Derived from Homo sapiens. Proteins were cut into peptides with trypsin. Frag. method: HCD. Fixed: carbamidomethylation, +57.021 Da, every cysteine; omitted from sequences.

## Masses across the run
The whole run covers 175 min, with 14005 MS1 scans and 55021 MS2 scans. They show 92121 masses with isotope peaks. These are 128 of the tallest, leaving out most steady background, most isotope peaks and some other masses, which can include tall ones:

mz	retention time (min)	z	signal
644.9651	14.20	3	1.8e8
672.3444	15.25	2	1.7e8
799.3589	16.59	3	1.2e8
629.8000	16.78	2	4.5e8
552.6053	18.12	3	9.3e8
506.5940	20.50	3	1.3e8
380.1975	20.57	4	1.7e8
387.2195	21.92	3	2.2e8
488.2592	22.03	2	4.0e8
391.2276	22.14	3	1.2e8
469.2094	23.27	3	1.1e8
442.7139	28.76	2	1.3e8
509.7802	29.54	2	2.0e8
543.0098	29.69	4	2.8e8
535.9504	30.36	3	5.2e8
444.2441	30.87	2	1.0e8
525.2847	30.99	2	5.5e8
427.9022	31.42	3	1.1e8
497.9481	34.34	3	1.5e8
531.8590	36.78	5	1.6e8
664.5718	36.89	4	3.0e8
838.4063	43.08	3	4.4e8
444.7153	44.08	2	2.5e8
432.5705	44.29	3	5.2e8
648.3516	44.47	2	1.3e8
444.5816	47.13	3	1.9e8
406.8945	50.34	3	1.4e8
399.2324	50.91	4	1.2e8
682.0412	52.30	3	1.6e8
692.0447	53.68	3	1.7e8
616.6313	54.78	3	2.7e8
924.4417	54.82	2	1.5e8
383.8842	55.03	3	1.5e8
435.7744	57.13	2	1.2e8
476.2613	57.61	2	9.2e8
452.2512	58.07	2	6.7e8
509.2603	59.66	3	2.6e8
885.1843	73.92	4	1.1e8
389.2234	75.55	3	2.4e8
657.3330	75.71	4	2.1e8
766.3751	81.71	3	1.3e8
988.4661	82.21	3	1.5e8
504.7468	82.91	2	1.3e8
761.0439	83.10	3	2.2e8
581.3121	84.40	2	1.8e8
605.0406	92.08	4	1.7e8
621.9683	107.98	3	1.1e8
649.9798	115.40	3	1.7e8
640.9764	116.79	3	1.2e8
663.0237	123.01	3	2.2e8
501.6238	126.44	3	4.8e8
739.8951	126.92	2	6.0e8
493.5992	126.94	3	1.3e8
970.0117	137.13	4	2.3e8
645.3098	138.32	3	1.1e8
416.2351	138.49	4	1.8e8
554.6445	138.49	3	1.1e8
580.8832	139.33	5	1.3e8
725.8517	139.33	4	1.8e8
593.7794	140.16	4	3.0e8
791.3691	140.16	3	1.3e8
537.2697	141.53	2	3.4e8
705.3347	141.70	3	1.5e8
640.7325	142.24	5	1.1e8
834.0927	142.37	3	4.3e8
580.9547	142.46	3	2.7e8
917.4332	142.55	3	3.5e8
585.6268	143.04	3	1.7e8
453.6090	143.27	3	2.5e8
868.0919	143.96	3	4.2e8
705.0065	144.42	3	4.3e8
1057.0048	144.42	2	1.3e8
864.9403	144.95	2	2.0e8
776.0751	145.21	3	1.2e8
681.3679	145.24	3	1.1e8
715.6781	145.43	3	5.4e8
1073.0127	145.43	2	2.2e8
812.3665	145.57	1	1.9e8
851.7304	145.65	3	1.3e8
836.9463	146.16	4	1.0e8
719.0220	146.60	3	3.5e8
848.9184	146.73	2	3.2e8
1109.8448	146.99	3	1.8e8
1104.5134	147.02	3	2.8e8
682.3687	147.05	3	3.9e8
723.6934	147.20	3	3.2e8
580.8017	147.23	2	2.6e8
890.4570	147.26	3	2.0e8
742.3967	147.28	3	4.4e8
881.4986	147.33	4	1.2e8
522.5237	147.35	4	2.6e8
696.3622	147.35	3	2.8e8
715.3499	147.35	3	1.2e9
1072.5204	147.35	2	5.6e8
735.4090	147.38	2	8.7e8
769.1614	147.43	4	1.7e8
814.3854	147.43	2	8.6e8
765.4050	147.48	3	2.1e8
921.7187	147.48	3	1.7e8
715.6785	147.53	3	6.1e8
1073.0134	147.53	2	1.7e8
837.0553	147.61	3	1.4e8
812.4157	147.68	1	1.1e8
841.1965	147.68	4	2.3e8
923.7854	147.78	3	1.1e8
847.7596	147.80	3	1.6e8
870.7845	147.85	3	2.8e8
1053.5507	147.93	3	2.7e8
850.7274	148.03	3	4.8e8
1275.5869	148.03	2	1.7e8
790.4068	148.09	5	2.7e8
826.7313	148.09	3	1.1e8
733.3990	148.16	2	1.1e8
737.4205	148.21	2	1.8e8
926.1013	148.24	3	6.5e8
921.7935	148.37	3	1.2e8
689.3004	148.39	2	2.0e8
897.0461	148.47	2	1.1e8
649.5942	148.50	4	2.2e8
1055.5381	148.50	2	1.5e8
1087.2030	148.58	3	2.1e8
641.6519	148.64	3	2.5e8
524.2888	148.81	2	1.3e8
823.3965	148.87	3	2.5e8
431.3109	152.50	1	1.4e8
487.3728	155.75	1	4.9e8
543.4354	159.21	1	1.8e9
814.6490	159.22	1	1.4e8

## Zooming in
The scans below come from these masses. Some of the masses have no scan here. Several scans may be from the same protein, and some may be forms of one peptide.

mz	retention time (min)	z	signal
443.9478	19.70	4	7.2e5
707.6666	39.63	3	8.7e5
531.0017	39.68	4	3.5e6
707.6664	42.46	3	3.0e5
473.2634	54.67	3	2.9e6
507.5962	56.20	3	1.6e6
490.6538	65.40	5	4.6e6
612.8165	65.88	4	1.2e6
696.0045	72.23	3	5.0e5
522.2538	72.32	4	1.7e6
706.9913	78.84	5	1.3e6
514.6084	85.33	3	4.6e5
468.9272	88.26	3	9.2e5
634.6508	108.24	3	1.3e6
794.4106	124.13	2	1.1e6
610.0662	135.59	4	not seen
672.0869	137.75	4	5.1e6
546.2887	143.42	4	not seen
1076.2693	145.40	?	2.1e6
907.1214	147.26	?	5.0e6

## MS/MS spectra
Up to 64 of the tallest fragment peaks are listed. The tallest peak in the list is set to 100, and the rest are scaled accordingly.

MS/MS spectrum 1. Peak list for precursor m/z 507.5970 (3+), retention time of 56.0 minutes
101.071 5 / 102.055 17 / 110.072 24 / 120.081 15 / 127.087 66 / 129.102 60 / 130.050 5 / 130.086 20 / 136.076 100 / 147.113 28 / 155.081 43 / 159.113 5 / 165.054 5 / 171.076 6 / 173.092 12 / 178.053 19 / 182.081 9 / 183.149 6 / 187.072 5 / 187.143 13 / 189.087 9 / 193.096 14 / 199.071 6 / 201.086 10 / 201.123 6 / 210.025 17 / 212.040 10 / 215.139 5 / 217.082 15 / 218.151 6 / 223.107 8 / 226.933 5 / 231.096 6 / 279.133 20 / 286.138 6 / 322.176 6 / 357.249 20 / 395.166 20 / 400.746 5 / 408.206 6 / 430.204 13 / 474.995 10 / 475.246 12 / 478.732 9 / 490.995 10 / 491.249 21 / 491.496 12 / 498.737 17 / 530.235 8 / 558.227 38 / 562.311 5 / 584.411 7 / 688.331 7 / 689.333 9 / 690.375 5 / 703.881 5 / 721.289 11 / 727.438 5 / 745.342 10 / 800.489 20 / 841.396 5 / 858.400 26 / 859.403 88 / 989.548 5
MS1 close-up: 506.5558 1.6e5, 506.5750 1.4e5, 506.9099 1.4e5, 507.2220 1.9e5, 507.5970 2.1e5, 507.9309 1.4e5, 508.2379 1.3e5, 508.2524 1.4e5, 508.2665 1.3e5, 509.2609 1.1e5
Rank 1: HGEAYYSEVKPLK [0.99]
Source protein: Serine/threonine-protein kinase PAK 5 (PAK5, Q9P286)
Identified fragments:
102.055  imm(E)
110.072  imm(H)
129.102  y1-H2O
130.086  y1-NH3
136.076  imm(Y)
147.113  y1
357.249  y3
395.166  b4
400.746  y7 2+
530.235  a5
558.227  b5
584.411  y5
721.289  b6
800.489  y7

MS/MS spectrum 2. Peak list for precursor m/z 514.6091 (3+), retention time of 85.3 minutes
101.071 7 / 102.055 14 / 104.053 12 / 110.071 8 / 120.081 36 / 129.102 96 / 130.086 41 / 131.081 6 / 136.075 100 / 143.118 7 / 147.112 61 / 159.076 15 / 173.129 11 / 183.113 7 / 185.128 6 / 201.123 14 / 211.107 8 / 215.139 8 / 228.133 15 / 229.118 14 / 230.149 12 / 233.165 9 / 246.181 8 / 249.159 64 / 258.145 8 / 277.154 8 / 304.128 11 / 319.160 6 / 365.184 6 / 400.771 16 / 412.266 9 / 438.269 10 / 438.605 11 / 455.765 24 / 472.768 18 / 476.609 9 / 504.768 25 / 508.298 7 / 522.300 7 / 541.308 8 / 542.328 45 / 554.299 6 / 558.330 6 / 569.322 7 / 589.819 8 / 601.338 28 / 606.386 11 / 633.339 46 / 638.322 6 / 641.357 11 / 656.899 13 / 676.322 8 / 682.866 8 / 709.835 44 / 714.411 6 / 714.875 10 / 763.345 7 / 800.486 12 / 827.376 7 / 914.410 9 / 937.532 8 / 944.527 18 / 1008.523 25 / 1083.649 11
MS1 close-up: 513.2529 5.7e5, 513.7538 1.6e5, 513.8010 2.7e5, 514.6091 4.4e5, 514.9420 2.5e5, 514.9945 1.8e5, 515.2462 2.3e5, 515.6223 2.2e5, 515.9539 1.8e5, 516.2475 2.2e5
Rank 1: LYSAVPGRSFM[Oxidation]AVK [0.98]
Source protein: SH3 and multiple ankyrin repeat domains protein 1 (SHANK1, Q9Y566)
Identified fragments:
104.053  imm(M)
120.081  imm(F)
129.102  y1-H2O
130.086  y1-NH3
131.081  int SA-CO
136.075  imm(Y)
147.112  y1
159.076  int SA
246.181  y2
249.159  a2
258.145  int SAV
277.154  b2
472.768  y9-CH4SO 2+
504.768  y9 2+
522.300  y10-CH4SO 2+
554.299  y10 2+
589.819  y11 2+
601.338  y12-CH4SO 2+
633.339  y12 2+
682.866  y13-CH4SO 2+
714.875  y13 2+
944.527  y9-CH4SO
1008.523  y9

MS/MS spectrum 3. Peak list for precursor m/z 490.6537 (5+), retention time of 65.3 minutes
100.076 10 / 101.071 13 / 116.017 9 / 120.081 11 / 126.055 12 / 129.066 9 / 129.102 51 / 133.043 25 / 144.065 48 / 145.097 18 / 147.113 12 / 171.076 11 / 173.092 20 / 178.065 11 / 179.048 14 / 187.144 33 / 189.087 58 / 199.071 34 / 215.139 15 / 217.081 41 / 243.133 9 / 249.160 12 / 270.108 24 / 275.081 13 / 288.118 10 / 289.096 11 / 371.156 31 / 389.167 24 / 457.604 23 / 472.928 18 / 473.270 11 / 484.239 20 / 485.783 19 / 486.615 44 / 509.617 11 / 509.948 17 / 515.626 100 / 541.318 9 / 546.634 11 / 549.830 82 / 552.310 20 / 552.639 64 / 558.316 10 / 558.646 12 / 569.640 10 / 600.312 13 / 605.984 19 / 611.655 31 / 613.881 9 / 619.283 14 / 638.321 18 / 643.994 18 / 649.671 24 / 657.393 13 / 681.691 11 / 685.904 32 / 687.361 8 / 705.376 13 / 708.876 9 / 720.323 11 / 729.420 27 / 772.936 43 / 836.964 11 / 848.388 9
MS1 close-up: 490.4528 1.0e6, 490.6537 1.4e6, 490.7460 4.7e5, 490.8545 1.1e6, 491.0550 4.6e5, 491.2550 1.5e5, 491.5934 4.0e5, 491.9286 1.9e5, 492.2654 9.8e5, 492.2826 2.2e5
Rank 1: DTATLNCQSSGSKPAARLTWRK as its M+1 isotope [0.98]
Source protein: Cell adhesion molecule 3 (CADM3, Q8N126)
Identified fragments:
101.071  imm(Q)
129.102  y1-H2O
133.043  imm(C(cam))
145.097  int TA-CO
147.113  y1
173.092  int TA
187.144  int TL-CO
189.087  a2
199.071  b2-H2O
215.139  int TL
217.081  b2
270.108  b3-H2O
275.081  int NC
288.118  b3
289.096  int CQ
371.156  b4-H2O
389.167  b4
457.604  y12 3+
484.239  b5-H2O
486.615  y13 3+
515.626  y14 3+
541.318  y9-NH3 2+
549.830  y9 2+
558.316  y15 3+
558.646  y15 3+ iso1
611.655  y16 3+
613.881  y10 2+
649.671  y17 3+
657.393  y11 2+
685.904  y12 2+
687.361  y18 3+
729.420  y13 2+
772.936  y14 2+
836.964  y15 2+

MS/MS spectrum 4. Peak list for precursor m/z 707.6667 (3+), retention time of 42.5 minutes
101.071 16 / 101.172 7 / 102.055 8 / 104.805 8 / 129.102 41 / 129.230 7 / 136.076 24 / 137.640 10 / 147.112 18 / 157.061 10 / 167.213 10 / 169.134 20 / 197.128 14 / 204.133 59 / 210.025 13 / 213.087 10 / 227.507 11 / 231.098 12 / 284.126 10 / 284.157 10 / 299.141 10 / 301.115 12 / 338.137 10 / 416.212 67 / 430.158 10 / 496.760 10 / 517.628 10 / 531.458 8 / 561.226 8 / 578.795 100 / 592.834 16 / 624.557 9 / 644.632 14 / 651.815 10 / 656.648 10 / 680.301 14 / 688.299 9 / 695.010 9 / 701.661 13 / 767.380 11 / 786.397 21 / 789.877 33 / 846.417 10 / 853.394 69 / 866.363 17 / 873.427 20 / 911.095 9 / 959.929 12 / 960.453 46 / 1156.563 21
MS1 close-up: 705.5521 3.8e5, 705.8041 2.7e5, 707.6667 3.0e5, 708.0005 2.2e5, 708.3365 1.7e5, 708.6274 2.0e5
Rank 1: GDQELHGEPTRIQEDPN[Deamidated]GK [0.90]
Source protein: Cell adhesion molecule 3 (CADM3, Q8N126)
Identified fragments:
101.071  imm(Q)
102.055  imm(E)
129.102  y1-H2O
147.112  y1
204.133  y2
284.126  int GEP
301.115  b3
416.212  y4
430.158  b4
680.301  b6
701.661  precursor-H2O 3+
789.877  y14 2+
846.417  y15 2+
853.394  b15 2+
866.363  b8

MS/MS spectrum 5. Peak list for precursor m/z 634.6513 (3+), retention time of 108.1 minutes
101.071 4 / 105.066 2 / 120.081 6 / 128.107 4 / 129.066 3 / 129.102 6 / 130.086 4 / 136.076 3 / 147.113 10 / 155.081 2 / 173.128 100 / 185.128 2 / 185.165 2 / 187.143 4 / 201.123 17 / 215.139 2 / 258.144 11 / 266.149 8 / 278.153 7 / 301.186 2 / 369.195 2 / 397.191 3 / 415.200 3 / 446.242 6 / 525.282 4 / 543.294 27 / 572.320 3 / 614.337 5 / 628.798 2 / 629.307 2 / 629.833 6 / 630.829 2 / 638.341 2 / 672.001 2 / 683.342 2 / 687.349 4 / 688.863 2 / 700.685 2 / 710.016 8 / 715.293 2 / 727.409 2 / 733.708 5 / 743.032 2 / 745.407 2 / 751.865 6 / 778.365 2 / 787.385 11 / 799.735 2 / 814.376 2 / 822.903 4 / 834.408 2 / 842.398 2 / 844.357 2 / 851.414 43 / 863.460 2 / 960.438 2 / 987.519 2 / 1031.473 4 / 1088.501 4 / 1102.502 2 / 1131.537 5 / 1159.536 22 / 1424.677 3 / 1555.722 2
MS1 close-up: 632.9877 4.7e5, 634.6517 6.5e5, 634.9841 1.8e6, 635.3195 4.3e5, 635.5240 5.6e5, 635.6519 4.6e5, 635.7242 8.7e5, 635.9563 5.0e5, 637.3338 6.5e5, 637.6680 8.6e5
Rank 1: SIGAAEDDRPYLAPPAMK [0.99]
Source protein: SH3 and multiple ankyrin repeat domains protein 1 (SHANK1, Q9Y566)
Identified fragments:
101.071  int GA-CO
129.066  int GA
129.102  y1-H2O
130.086  y1-NH3
136.076  imm(Y)
147.113  y1
173.128  a2
185.128  int LA
201.123  b2
258.144  b3
266.149  int APP
278.153  y2
397.191  int PPAM
446.242  y4
543.294  y5
572.320  y10 2+
614.337  y6
629.833  y11 2+
687.349  y12 2+
727.409  y7
751.865  y13 2+
787.385  y14 2+
822.903  y15 2+
851.414  y16 2+

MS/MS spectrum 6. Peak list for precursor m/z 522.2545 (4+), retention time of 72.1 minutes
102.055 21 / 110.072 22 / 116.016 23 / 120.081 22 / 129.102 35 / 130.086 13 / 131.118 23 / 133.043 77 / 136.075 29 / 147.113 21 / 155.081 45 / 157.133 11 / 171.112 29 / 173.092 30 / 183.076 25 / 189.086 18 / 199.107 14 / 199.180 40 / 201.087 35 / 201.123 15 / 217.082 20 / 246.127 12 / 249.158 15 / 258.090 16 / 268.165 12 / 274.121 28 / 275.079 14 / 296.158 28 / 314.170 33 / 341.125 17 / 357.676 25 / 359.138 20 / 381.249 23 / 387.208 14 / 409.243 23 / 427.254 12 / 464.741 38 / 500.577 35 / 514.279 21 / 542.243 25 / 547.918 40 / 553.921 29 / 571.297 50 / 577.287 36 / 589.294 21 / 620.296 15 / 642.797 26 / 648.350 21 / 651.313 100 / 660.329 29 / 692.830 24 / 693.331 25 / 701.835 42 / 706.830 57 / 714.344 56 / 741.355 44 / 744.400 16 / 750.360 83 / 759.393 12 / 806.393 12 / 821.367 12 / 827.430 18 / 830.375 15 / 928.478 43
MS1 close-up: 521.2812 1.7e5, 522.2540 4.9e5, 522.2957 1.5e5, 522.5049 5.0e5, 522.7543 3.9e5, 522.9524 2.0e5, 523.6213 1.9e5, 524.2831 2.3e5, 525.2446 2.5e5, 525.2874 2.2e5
Rank 1: EALICPTCNVTIHNRCK [0.99]
Source protein: Rho guanine nucleotide exchange factor 2 (ARHGEF2, Q92974)
Identified fragments:
102.055  a1
110.072  imm(H)
129.102  y1-H2O
130.086  y1-NH3
133.043  imm(C(cam))
147.113  y1
171.112  int PT-CO
173.092  a2
183.076  b2-H2O
199.107  int PT
201.087  b2
201.123  int VT
246.127  int IC-CO
258.090  int CP
274.121  int IC
275.079  int CN
296.158  b3-H2O
314.170  b3
341.125  int CPT-H2O
357.676  y5 2+
359.138  int CPT
387.208  int LIC
409.243  b4-H2O
427.254  b4
464.741  y7 2+
500.577  y12 3+
514.279  y8 2+
553.921  y13 3+
571.297  y9 2+
577.287  y4
642.797  y10-NH3 2+
651.313  y10 2+
692.830  y11-H2O 2+
693.331  y11-H2O 2+ iso1
701.835  y11 2+
714.344  y5
741.355  y12-H2O 2+
750.360  y12 2+
821.367  y13-H2O 2+
827.430  y6
830.375  y13 2+
928.478  y7

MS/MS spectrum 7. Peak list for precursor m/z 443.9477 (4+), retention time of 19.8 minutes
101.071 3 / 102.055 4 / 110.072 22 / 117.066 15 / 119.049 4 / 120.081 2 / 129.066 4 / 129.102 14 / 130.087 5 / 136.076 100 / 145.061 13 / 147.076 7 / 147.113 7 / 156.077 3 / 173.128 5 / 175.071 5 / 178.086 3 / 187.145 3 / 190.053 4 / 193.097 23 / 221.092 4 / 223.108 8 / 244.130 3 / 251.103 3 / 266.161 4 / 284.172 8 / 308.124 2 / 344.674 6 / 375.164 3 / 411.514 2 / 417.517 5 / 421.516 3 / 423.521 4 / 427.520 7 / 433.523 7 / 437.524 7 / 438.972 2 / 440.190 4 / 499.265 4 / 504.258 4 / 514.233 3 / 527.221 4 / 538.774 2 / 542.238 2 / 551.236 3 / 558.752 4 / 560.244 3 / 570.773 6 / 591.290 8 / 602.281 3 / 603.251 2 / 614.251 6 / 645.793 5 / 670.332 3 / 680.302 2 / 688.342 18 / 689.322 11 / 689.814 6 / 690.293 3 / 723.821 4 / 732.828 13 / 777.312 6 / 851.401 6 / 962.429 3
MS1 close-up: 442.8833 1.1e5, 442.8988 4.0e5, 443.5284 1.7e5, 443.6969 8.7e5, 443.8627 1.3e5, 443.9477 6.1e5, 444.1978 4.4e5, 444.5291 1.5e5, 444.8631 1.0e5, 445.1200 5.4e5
Rank 1: SGYSSSSHQYPSGYHK as its M+1 isotope [0.99]
Source protein: Serine/threonine-protein kinase PAK 5 (PAK5, Q9P286)
Identified fragments:
101.071  imm(Q)
110.072  imm(H)
117.066  a2
129.102  y1-H2O
130.087  y1-NH3
136.076  imm(Y)
145.061  b2
147.076  int SS-CO
147.113  y1
175.071  int SS
193.097  int GY-CO
221.092  int GY
223.108  int YS-CO
251.103  int YS
266.161  y2-H2O
284.172  y2
308.124  b3
344.674  y6 2+
440.190  int SSHQ
504.258  y4
542.238  int PSGYH
591.290  y5
602.281  y10 2+
645.793  y11 2+
670.332  y6-H2O
680.302  y12-H2O 2+
688.342  y6
723.821  y13-H2O 2+
732.828  y13 2+
851.401  y7
962.429  y8-NH3

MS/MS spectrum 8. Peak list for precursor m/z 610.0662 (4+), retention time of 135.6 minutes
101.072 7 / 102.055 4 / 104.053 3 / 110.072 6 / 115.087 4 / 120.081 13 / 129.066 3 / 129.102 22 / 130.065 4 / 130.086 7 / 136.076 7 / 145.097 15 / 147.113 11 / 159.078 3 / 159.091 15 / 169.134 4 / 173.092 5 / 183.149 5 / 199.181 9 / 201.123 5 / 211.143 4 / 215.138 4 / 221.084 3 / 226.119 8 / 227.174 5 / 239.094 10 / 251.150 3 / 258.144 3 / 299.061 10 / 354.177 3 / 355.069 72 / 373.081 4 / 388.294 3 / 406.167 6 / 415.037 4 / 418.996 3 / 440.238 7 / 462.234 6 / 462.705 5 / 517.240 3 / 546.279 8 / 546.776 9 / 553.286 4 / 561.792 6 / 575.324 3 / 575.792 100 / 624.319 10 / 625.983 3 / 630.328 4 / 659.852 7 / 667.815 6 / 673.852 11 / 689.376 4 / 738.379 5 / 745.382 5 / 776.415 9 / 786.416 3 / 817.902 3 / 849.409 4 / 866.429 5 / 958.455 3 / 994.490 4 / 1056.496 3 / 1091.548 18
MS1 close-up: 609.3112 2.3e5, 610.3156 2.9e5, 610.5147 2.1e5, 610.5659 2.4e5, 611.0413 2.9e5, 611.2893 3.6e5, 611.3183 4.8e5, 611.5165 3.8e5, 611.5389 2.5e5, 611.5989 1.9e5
Rank 1: LLLHCEGRGNPVPQQYLWEK [0.99]
Source protein: Cell adhesion molecule 3 (CADM3, Q8N126)
Identified fragments:
101.072  imm(Q)
102.055  imm(E)
110.072  imm(H)
129.102  y1-H2O
130.086  y1-NH3
136.076  imm(Y)
147.113  y1
159.091  imm(W)
199.181  a2
226.119  int PQ
227.174  b2
251.150  int LH
258.144  y2-H2O
354.177  int PQQ
462.234  y3
517.240  int PQQY
546.279  y8 2+
546.776  y8 2+ iso1
575.324  y4
575.792  b10 2+
624.319  b11 2+
630.328  int PQQYL
673.852  b12 2+
738.379  y5
786.416  b14 2+
849.409  y6-NH3
866.429  y6
994.490  y7
1091.548  y8

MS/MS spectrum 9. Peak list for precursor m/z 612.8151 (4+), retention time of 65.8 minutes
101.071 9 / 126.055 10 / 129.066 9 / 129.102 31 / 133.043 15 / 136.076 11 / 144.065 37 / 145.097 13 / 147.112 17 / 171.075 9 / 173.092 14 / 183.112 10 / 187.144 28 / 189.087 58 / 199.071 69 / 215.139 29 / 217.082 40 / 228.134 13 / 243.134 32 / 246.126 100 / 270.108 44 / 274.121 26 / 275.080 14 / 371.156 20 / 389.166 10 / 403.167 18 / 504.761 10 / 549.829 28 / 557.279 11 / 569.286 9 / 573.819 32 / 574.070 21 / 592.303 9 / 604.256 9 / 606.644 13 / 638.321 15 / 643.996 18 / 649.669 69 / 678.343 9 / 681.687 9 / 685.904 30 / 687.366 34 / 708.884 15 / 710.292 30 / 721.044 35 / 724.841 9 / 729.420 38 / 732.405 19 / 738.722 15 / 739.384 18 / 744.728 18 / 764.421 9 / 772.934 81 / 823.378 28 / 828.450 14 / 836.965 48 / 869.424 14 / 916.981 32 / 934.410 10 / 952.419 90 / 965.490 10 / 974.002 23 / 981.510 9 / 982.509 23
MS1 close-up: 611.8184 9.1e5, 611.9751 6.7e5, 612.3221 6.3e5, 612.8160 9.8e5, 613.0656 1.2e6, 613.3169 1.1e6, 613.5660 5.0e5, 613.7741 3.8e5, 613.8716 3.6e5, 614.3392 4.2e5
Rank 1: DTATLNCQSSGSKPAARLTWRK [0.99]
Source protein: Cell adhesion molecule 3 (CADM3, Q8N126)
Identified fragments:
101.071  imm(Q)
129.102  y1-H2O
133.043  imm(C(cam))
145.097  int TA-CO
147.112  y1
173.092  int TA
187.144  int TL-CO
189.087  a2
199.071  b2-H2O
215.139  int TL
217.082  b2
228.134  int LN
270.108  b3-H2O
275.080  int NC
371.156  b4-H2O
389.166  b4
549.829  y9 2+
649.669  y17 3+
685.904  y12 2+
687.366  y18 3+
721.044  y19 3+
729.420  y13 2+
744.728  y20 3+
764.421  y14-NH3 2+
772.934  y14 2+
828.450  y15-NH3 2+
836.965  y15 2+
916.981  y16 2+
965.490  y17-NH3 2+
974.002  y17 2+

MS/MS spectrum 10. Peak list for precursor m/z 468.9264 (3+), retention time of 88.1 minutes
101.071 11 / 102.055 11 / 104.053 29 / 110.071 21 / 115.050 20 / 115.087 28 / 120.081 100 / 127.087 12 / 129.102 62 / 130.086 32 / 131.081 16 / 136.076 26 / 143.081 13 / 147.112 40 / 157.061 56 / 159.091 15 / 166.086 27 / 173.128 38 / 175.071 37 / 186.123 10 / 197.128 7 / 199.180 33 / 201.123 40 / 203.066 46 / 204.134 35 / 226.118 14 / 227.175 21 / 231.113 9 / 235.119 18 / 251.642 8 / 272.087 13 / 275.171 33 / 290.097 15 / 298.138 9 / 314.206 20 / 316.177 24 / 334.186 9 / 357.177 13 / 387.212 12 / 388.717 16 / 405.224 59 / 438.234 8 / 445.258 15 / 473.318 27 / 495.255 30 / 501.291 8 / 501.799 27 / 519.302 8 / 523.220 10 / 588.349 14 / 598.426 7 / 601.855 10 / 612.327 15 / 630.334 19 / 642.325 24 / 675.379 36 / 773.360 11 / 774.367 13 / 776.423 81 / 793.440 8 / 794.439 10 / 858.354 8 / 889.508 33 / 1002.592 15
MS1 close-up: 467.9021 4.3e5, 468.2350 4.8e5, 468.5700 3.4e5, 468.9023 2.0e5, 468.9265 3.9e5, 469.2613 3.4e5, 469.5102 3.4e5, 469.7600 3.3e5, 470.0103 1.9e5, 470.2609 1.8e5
Rank 1: SDSILLTSDGRIK [0.99]
Source protein: Serine/threonine-protein kinase PAK 5 (PAK5, Q9P286)
Identified fragments:
129.102  y1-H2O
130.086  y1-NH3
147.112  y1
175.071  a2
203.066  b2
272.087  b3-H2O
290.097  b3
314.206  int SIL
388.717  y7 2+
445.258  y8 2+
473.318  y4
501.799  y9 2+
588.349  y5
601.855  y11 2+
675.379  y6
776.423  y7
889.508  y8
1002.592  y9

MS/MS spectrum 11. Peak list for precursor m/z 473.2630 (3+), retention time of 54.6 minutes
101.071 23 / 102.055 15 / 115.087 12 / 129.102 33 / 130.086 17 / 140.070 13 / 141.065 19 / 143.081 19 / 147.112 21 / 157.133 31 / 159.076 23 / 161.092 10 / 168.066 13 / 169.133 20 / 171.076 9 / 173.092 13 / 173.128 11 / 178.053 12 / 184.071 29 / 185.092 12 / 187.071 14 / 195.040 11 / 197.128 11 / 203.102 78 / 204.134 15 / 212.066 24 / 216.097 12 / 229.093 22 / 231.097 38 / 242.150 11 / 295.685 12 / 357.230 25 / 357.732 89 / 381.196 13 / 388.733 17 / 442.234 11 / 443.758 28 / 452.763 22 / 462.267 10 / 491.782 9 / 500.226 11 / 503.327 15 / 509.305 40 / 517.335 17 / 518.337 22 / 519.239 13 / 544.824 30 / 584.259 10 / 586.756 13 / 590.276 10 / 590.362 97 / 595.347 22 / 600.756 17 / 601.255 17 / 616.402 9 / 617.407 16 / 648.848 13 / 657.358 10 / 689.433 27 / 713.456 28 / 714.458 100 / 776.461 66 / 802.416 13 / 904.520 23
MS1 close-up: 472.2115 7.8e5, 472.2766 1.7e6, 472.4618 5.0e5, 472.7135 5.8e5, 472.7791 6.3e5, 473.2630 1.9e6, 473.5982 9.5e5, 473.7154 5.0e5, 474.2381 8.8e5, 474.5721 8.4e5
Rank 1: NNTALQSVSLRSK [0.99]
Source protein: Rho guanine nucleotide exchange factor 2 (ARHGEF2, Q92974)
Identified fragments:
101.071  imm(Q)
129.102  y1-H2O
130.086  y1-NH3
147.112  y1
212.066  b2-NH3
229.093  b2
295.685  y5 2+
388.733  y7 2+
443.758  y8-H2O 2+
452.763  y8 2+
503.327  y4
509.305  y9 2+
544.824  y10 2+
590.362  y5
595.347  y11 2+
689.433  y6
776.461  y7
904.520  y8

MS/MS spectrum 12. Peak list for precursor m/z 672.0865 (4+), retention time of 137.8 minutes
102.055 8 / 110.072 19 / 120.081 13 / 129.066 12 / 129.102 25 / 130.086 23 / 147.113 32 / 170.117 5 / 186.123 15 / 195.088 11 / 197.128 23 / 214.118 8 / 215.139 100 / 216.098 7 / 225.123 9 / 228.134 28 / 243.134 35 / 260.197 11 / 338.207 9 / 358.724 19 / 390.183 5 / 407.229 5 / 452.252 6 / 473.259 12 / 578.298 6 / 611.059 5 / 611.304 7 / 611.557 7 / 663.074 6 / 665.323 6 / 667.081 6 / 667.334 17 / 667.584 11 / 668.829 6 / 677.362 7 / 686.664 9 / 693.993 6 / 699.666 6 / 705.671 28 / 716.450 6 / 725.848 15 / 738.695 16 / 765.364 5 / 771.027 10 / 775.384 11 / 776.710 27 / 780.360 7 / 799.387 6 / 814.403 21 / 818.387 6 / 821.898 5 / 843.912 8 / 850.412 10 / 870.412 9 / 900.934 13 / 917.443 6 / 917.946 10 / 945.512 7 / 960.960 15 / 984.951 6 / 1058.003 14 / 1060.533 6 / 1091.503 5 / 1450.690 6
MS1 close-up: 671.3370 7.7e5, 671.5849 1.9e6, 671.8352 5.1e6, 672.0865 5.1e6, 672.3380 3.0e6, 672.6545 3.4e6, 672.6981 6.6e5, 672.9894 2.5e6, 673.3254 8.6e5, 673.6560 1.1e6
Rank 1: no peptide assigned

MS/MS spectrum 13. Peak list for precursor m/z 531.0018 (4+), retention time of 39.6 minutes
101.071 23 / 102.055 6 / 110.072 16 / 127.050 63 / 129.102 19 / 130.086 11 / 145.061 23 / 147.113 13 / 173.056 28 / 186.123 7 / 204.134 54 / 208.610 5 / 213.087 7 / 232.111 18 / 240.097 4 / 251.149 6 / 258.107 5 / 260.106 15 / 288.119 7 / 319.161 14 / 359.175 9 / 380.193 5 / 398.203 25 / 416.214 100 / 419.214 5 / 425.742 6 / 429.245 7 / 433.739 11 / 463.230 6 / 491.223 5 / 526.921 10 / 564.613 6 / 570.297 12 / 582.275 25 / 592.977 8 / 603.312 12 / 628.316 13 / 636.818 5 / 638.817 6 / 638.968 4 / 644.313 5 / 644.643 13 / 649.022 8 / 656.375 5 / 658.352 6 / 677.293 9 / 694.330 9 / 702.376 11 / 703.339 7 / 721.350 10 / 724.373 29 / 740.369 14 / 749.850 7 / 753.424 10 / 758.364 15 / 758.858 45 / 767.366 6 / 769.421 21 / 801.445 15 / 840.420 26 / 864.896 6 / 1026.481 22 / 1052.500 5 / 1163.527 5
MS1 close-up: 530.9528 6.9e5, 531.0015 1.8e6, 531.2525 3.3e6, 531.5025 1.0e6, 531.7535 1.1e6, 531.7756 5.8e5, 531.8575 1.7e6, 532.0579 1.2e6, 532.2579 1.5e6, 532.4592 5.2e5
The same neutral mass as scan 4, in a different charge state, but 3 min earlier. Shared peaks include scan 4's y1, y2 and y4.
Rank 1: GDQELHGEPTRIQEDPN[Deamidated]GK [0.99]
Source protein: Cell adhesion molecule 3 (CADM3, Q8N126)
Identified fragments:
101.071  imm(Q)
102.055  imm(E)
110.072  imm(H)
129.102  y1-H2O
130.086  y1-NH3
145.061  a2
147.113  y1
173.056  b2
186.123  y2-H2O
204.134  y2
208.610  y4 2+
319.161  y3
380.193  int ELH
398.203  y4-H2O
416.214  y4
419.214  y11 3+
526.921  y14 3+
564.613  y15 3+
628.316  y11 2+
721.350  y13 2+

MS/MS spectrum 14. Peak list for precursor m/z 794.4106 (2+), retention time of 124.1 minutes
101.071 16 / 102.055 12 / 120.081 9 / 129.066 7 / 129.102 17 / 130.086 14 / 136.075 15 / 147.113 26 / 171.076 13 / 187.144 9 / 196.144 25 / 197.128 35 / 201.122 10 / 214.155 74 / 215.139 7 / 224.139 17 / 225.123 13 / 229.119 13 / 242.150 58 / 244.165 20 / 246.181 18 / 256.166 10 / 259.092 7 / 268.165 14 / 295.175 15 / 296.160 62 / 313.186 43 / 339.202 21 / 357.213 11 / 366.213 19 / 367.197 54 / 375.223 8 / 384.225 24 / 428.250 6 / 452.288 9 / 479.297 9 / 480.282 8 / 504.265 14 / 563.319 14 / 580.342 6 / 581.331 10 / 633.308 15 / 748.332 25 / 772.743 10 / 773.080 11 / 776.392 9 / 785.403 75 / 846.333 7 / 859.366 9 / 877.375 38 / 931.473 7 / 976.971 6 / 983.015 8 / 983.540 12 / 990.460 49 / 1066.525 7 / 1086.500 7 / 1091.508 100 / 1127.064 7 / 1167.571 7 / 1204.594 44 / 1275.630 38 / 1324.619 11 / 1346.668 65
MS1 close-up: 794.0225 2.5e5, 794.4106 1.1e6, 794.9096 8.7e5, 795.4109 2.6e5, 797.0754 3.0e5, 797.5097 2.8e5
Rank 1: QLAALTLEDEEEVK [0.99]
Source protein: 1-phosphatidylinositol 4,5-bisphosphate phosphodiesterase beta-1 (PLCB1, Q9NQ66)
Identified fragments:
101.071  a1
102.055  imm(E)
129.102  y1-H2O
130.086  y1-NH3
147.113  y1
187.144  int LT-CO
197.128  int LT-H2O
201.122  int EV-CO
214.155  a2
215.139  int LT
224.139  b2-H2O
225.123  b2-NH3
229.119  int EV
242.150  b2
246.181  y2
256.166  int LAA
259.092  int EE
295.175  b3-H2O
296.160  b3-NH3
313.186  b3
357.213  y3-H2O
366.213  b4-H2O
367.197  b4-NH3
375.223  y3
384.225  b4
479.297  b5-H2O
480.282  b5-NH3
504.265  y4
580.342  b6-H2O
581.331  b6-NH3
633.308  y5
748.332  y6
785.403  precursor-H2O 2+
859.366  y7-H2O
877.375  y7
990.460  y8
1091.508  y9
1204.594  y10
1275.630  y11
1324.619  b12-H2O
1346.668  y12

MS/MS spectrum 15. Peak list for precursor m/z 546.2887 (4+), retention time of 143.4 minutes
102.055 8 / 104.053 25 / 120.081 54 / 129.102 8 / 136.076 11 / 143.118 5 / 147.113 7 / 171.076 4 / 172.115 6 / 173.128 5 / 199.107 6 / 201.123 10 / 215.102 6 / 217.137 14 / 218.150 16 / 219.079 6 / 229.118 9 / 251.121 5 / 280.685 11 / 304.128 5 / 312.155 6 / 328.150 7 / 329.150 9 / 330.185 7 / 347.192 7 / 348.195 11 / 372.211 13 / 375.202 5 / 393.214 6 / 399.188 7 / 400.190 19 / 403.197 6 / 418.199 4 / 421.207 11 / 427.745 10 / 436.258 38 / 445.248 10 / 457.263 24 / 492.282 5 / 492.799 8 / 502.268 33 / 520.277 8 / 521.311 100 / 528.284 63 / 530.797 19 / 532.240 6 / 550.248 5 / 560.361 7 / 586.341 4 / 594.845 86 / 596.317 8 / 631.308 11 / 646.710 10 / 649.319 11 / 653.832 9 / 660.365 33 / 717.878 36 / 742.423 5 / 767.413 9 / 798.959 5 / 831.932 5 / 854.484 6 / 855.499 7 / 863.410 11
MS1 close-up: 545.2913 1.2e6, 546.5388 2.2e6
Rank 1: VGTYVEVDMFGLPVDTRRK [0.99]
Source protein: 1-phosphatidylinositol 4,5-bisphosphate phosphodiesterase beta-1 (PLCB1, Q9NQ66)
Identified fragments:
102.055  imm(E)
104.053  imm(M)
120.081  imm(F)
129.102  a2
136.076  imm(Y)
147.113  y1
201.123  int VE-CO
215.102  int VD
229.118  int VE
280.685  y4 2+
312.155  int PVD
393.214  a4
403.197  b4-H2O
421.207  b4
427.745  y7-NH3 2+
436.258  y7 2+
492.282  a5
492.799  y8 2+
502.268  b5-H2O
520.277  b5
521.311  y9 2+
560.361  y4
594.845  y10 2+
631.308  b6-H2O
649.319  b6
660.365  y11 2+
717.878  y12 2+
767.413  y13 2+
831.932  y14 2+
854.484  y7-NH3
863.410  b8

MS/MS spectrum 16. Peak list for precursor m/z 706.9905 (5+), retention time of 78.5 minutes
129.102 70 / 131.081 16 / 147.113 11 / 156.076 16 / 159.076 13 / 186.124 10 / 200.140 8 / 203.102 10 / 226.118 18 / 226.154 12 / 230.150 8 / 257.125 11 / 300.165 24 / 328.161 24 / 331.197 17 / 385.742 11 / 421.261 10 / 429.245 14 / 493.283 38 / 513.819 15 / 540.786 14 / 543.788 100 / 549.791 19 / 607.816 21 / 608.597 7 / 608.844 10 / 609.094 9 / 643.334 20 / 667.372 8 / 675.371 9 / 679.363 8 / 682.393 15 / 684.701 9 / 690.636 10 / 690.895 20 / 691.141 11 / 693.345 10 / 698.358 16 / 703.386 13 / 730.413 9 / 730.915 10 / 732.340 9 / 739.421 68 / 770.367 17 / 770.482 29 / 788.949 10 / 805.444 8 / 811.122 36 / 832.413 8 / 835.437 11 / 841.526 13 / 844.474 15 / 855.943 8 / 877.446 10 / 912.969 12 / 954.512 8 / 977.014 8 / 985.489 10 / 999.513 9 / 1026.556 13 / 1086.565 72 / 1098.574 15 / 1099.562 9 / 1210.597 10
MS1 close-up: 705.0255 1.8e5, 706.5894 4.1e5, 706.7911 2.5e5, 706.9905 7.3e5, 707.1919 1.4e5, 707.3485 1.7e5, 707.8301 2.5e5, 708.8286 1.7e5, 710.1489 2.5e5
Rank 1: not identified

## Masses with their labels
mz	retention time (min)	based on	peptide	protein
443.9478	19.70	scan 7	SGYSSSSHQYPSGYHK as its M+1 isotope	PAK5
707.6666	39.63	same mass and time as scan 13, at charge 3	GDQELHGEPTRIQEDPN[Deamidated]GK	CADM3
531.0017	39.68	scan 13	GDQELHGEPTRIQEDPN[Deamidated]GK	CADM3
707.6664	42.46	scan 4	GDQELHGEPTRIQEDPN[Deamidated]GK	CADM3
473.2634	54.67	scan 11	NNTALQSVSLRSK	ARHGEF2
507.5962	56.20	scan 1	HGEAYYSEVKPLK	PAK5
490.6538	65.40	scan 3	DTATLNCQSSGSKPAARLTWRK as its M+1 isotope	CADM3
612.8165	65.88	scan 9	DTATLNCQSSGSKPAARLTWRK	CADM3
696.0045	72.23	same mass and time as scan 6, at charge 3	EALICPTCNVTIHNRCK	ARHGEF2
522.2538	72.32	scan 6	EALICPTCNVTIHNRCK	ARHGEF2
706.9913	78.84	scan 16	unlabelled	-
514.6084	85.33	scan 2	LYSAVPGRSFM[Oxidation]AVK	SHANK1
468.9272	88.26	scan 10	SDSILLTSDGRIK	PAK5
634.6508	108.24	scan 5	SIGAAEDDRPYLAPPAMK	SHANK1
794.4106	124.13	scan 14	QLAALTLEDEEEVK	PLCB1
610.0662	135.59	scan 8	LLLHCEGRGNPVPQQYLWEK	CADM3
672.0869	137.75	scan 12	unlabelled	-
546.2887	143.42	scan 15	VGTYVEVDMFGLPVDTRRK	PLCB1
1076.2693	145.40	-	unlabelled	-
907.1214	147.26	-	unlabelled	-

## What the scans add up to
- Scans 1, 7 and 10: 3 peptides of Serine/threonine-protein kinase PAK 5 (PAK5, Q9P286). These scans cover residues 177-189, 364-379 and 571-583 of its 719 residues.
- Scans 2 and 5: 2 peptides of SH3 and multiple ankyrin repeat domains protein 1 (SHANK1, Q9Y566). These scans cover residues 550-563 and 890-907 of its 2161 residues.
- Scans 3, 4, 8, 9 and 13: 3 peptides of Cell adhesion molecule 3 (CADM3, Q8N126). These scans cover residues 146-186 and 250-269 of its 398 residues.
- Scans 6 and 11: 2 peptides of Rho guanine nucleotide exchange factor 2 (ARHGEF2, Q92974). These scans cover residues 64-80 and 101-113 of its 986 residues.
- Scans 14 and 15: 2 peptides of 1-phosphatidylinositol 4,5-bisphosphate phosphodiesterase beta-1 (PLCB1, Q9NQ66). These scans cover residues 693-711 and 826-839 of its 1216 residues.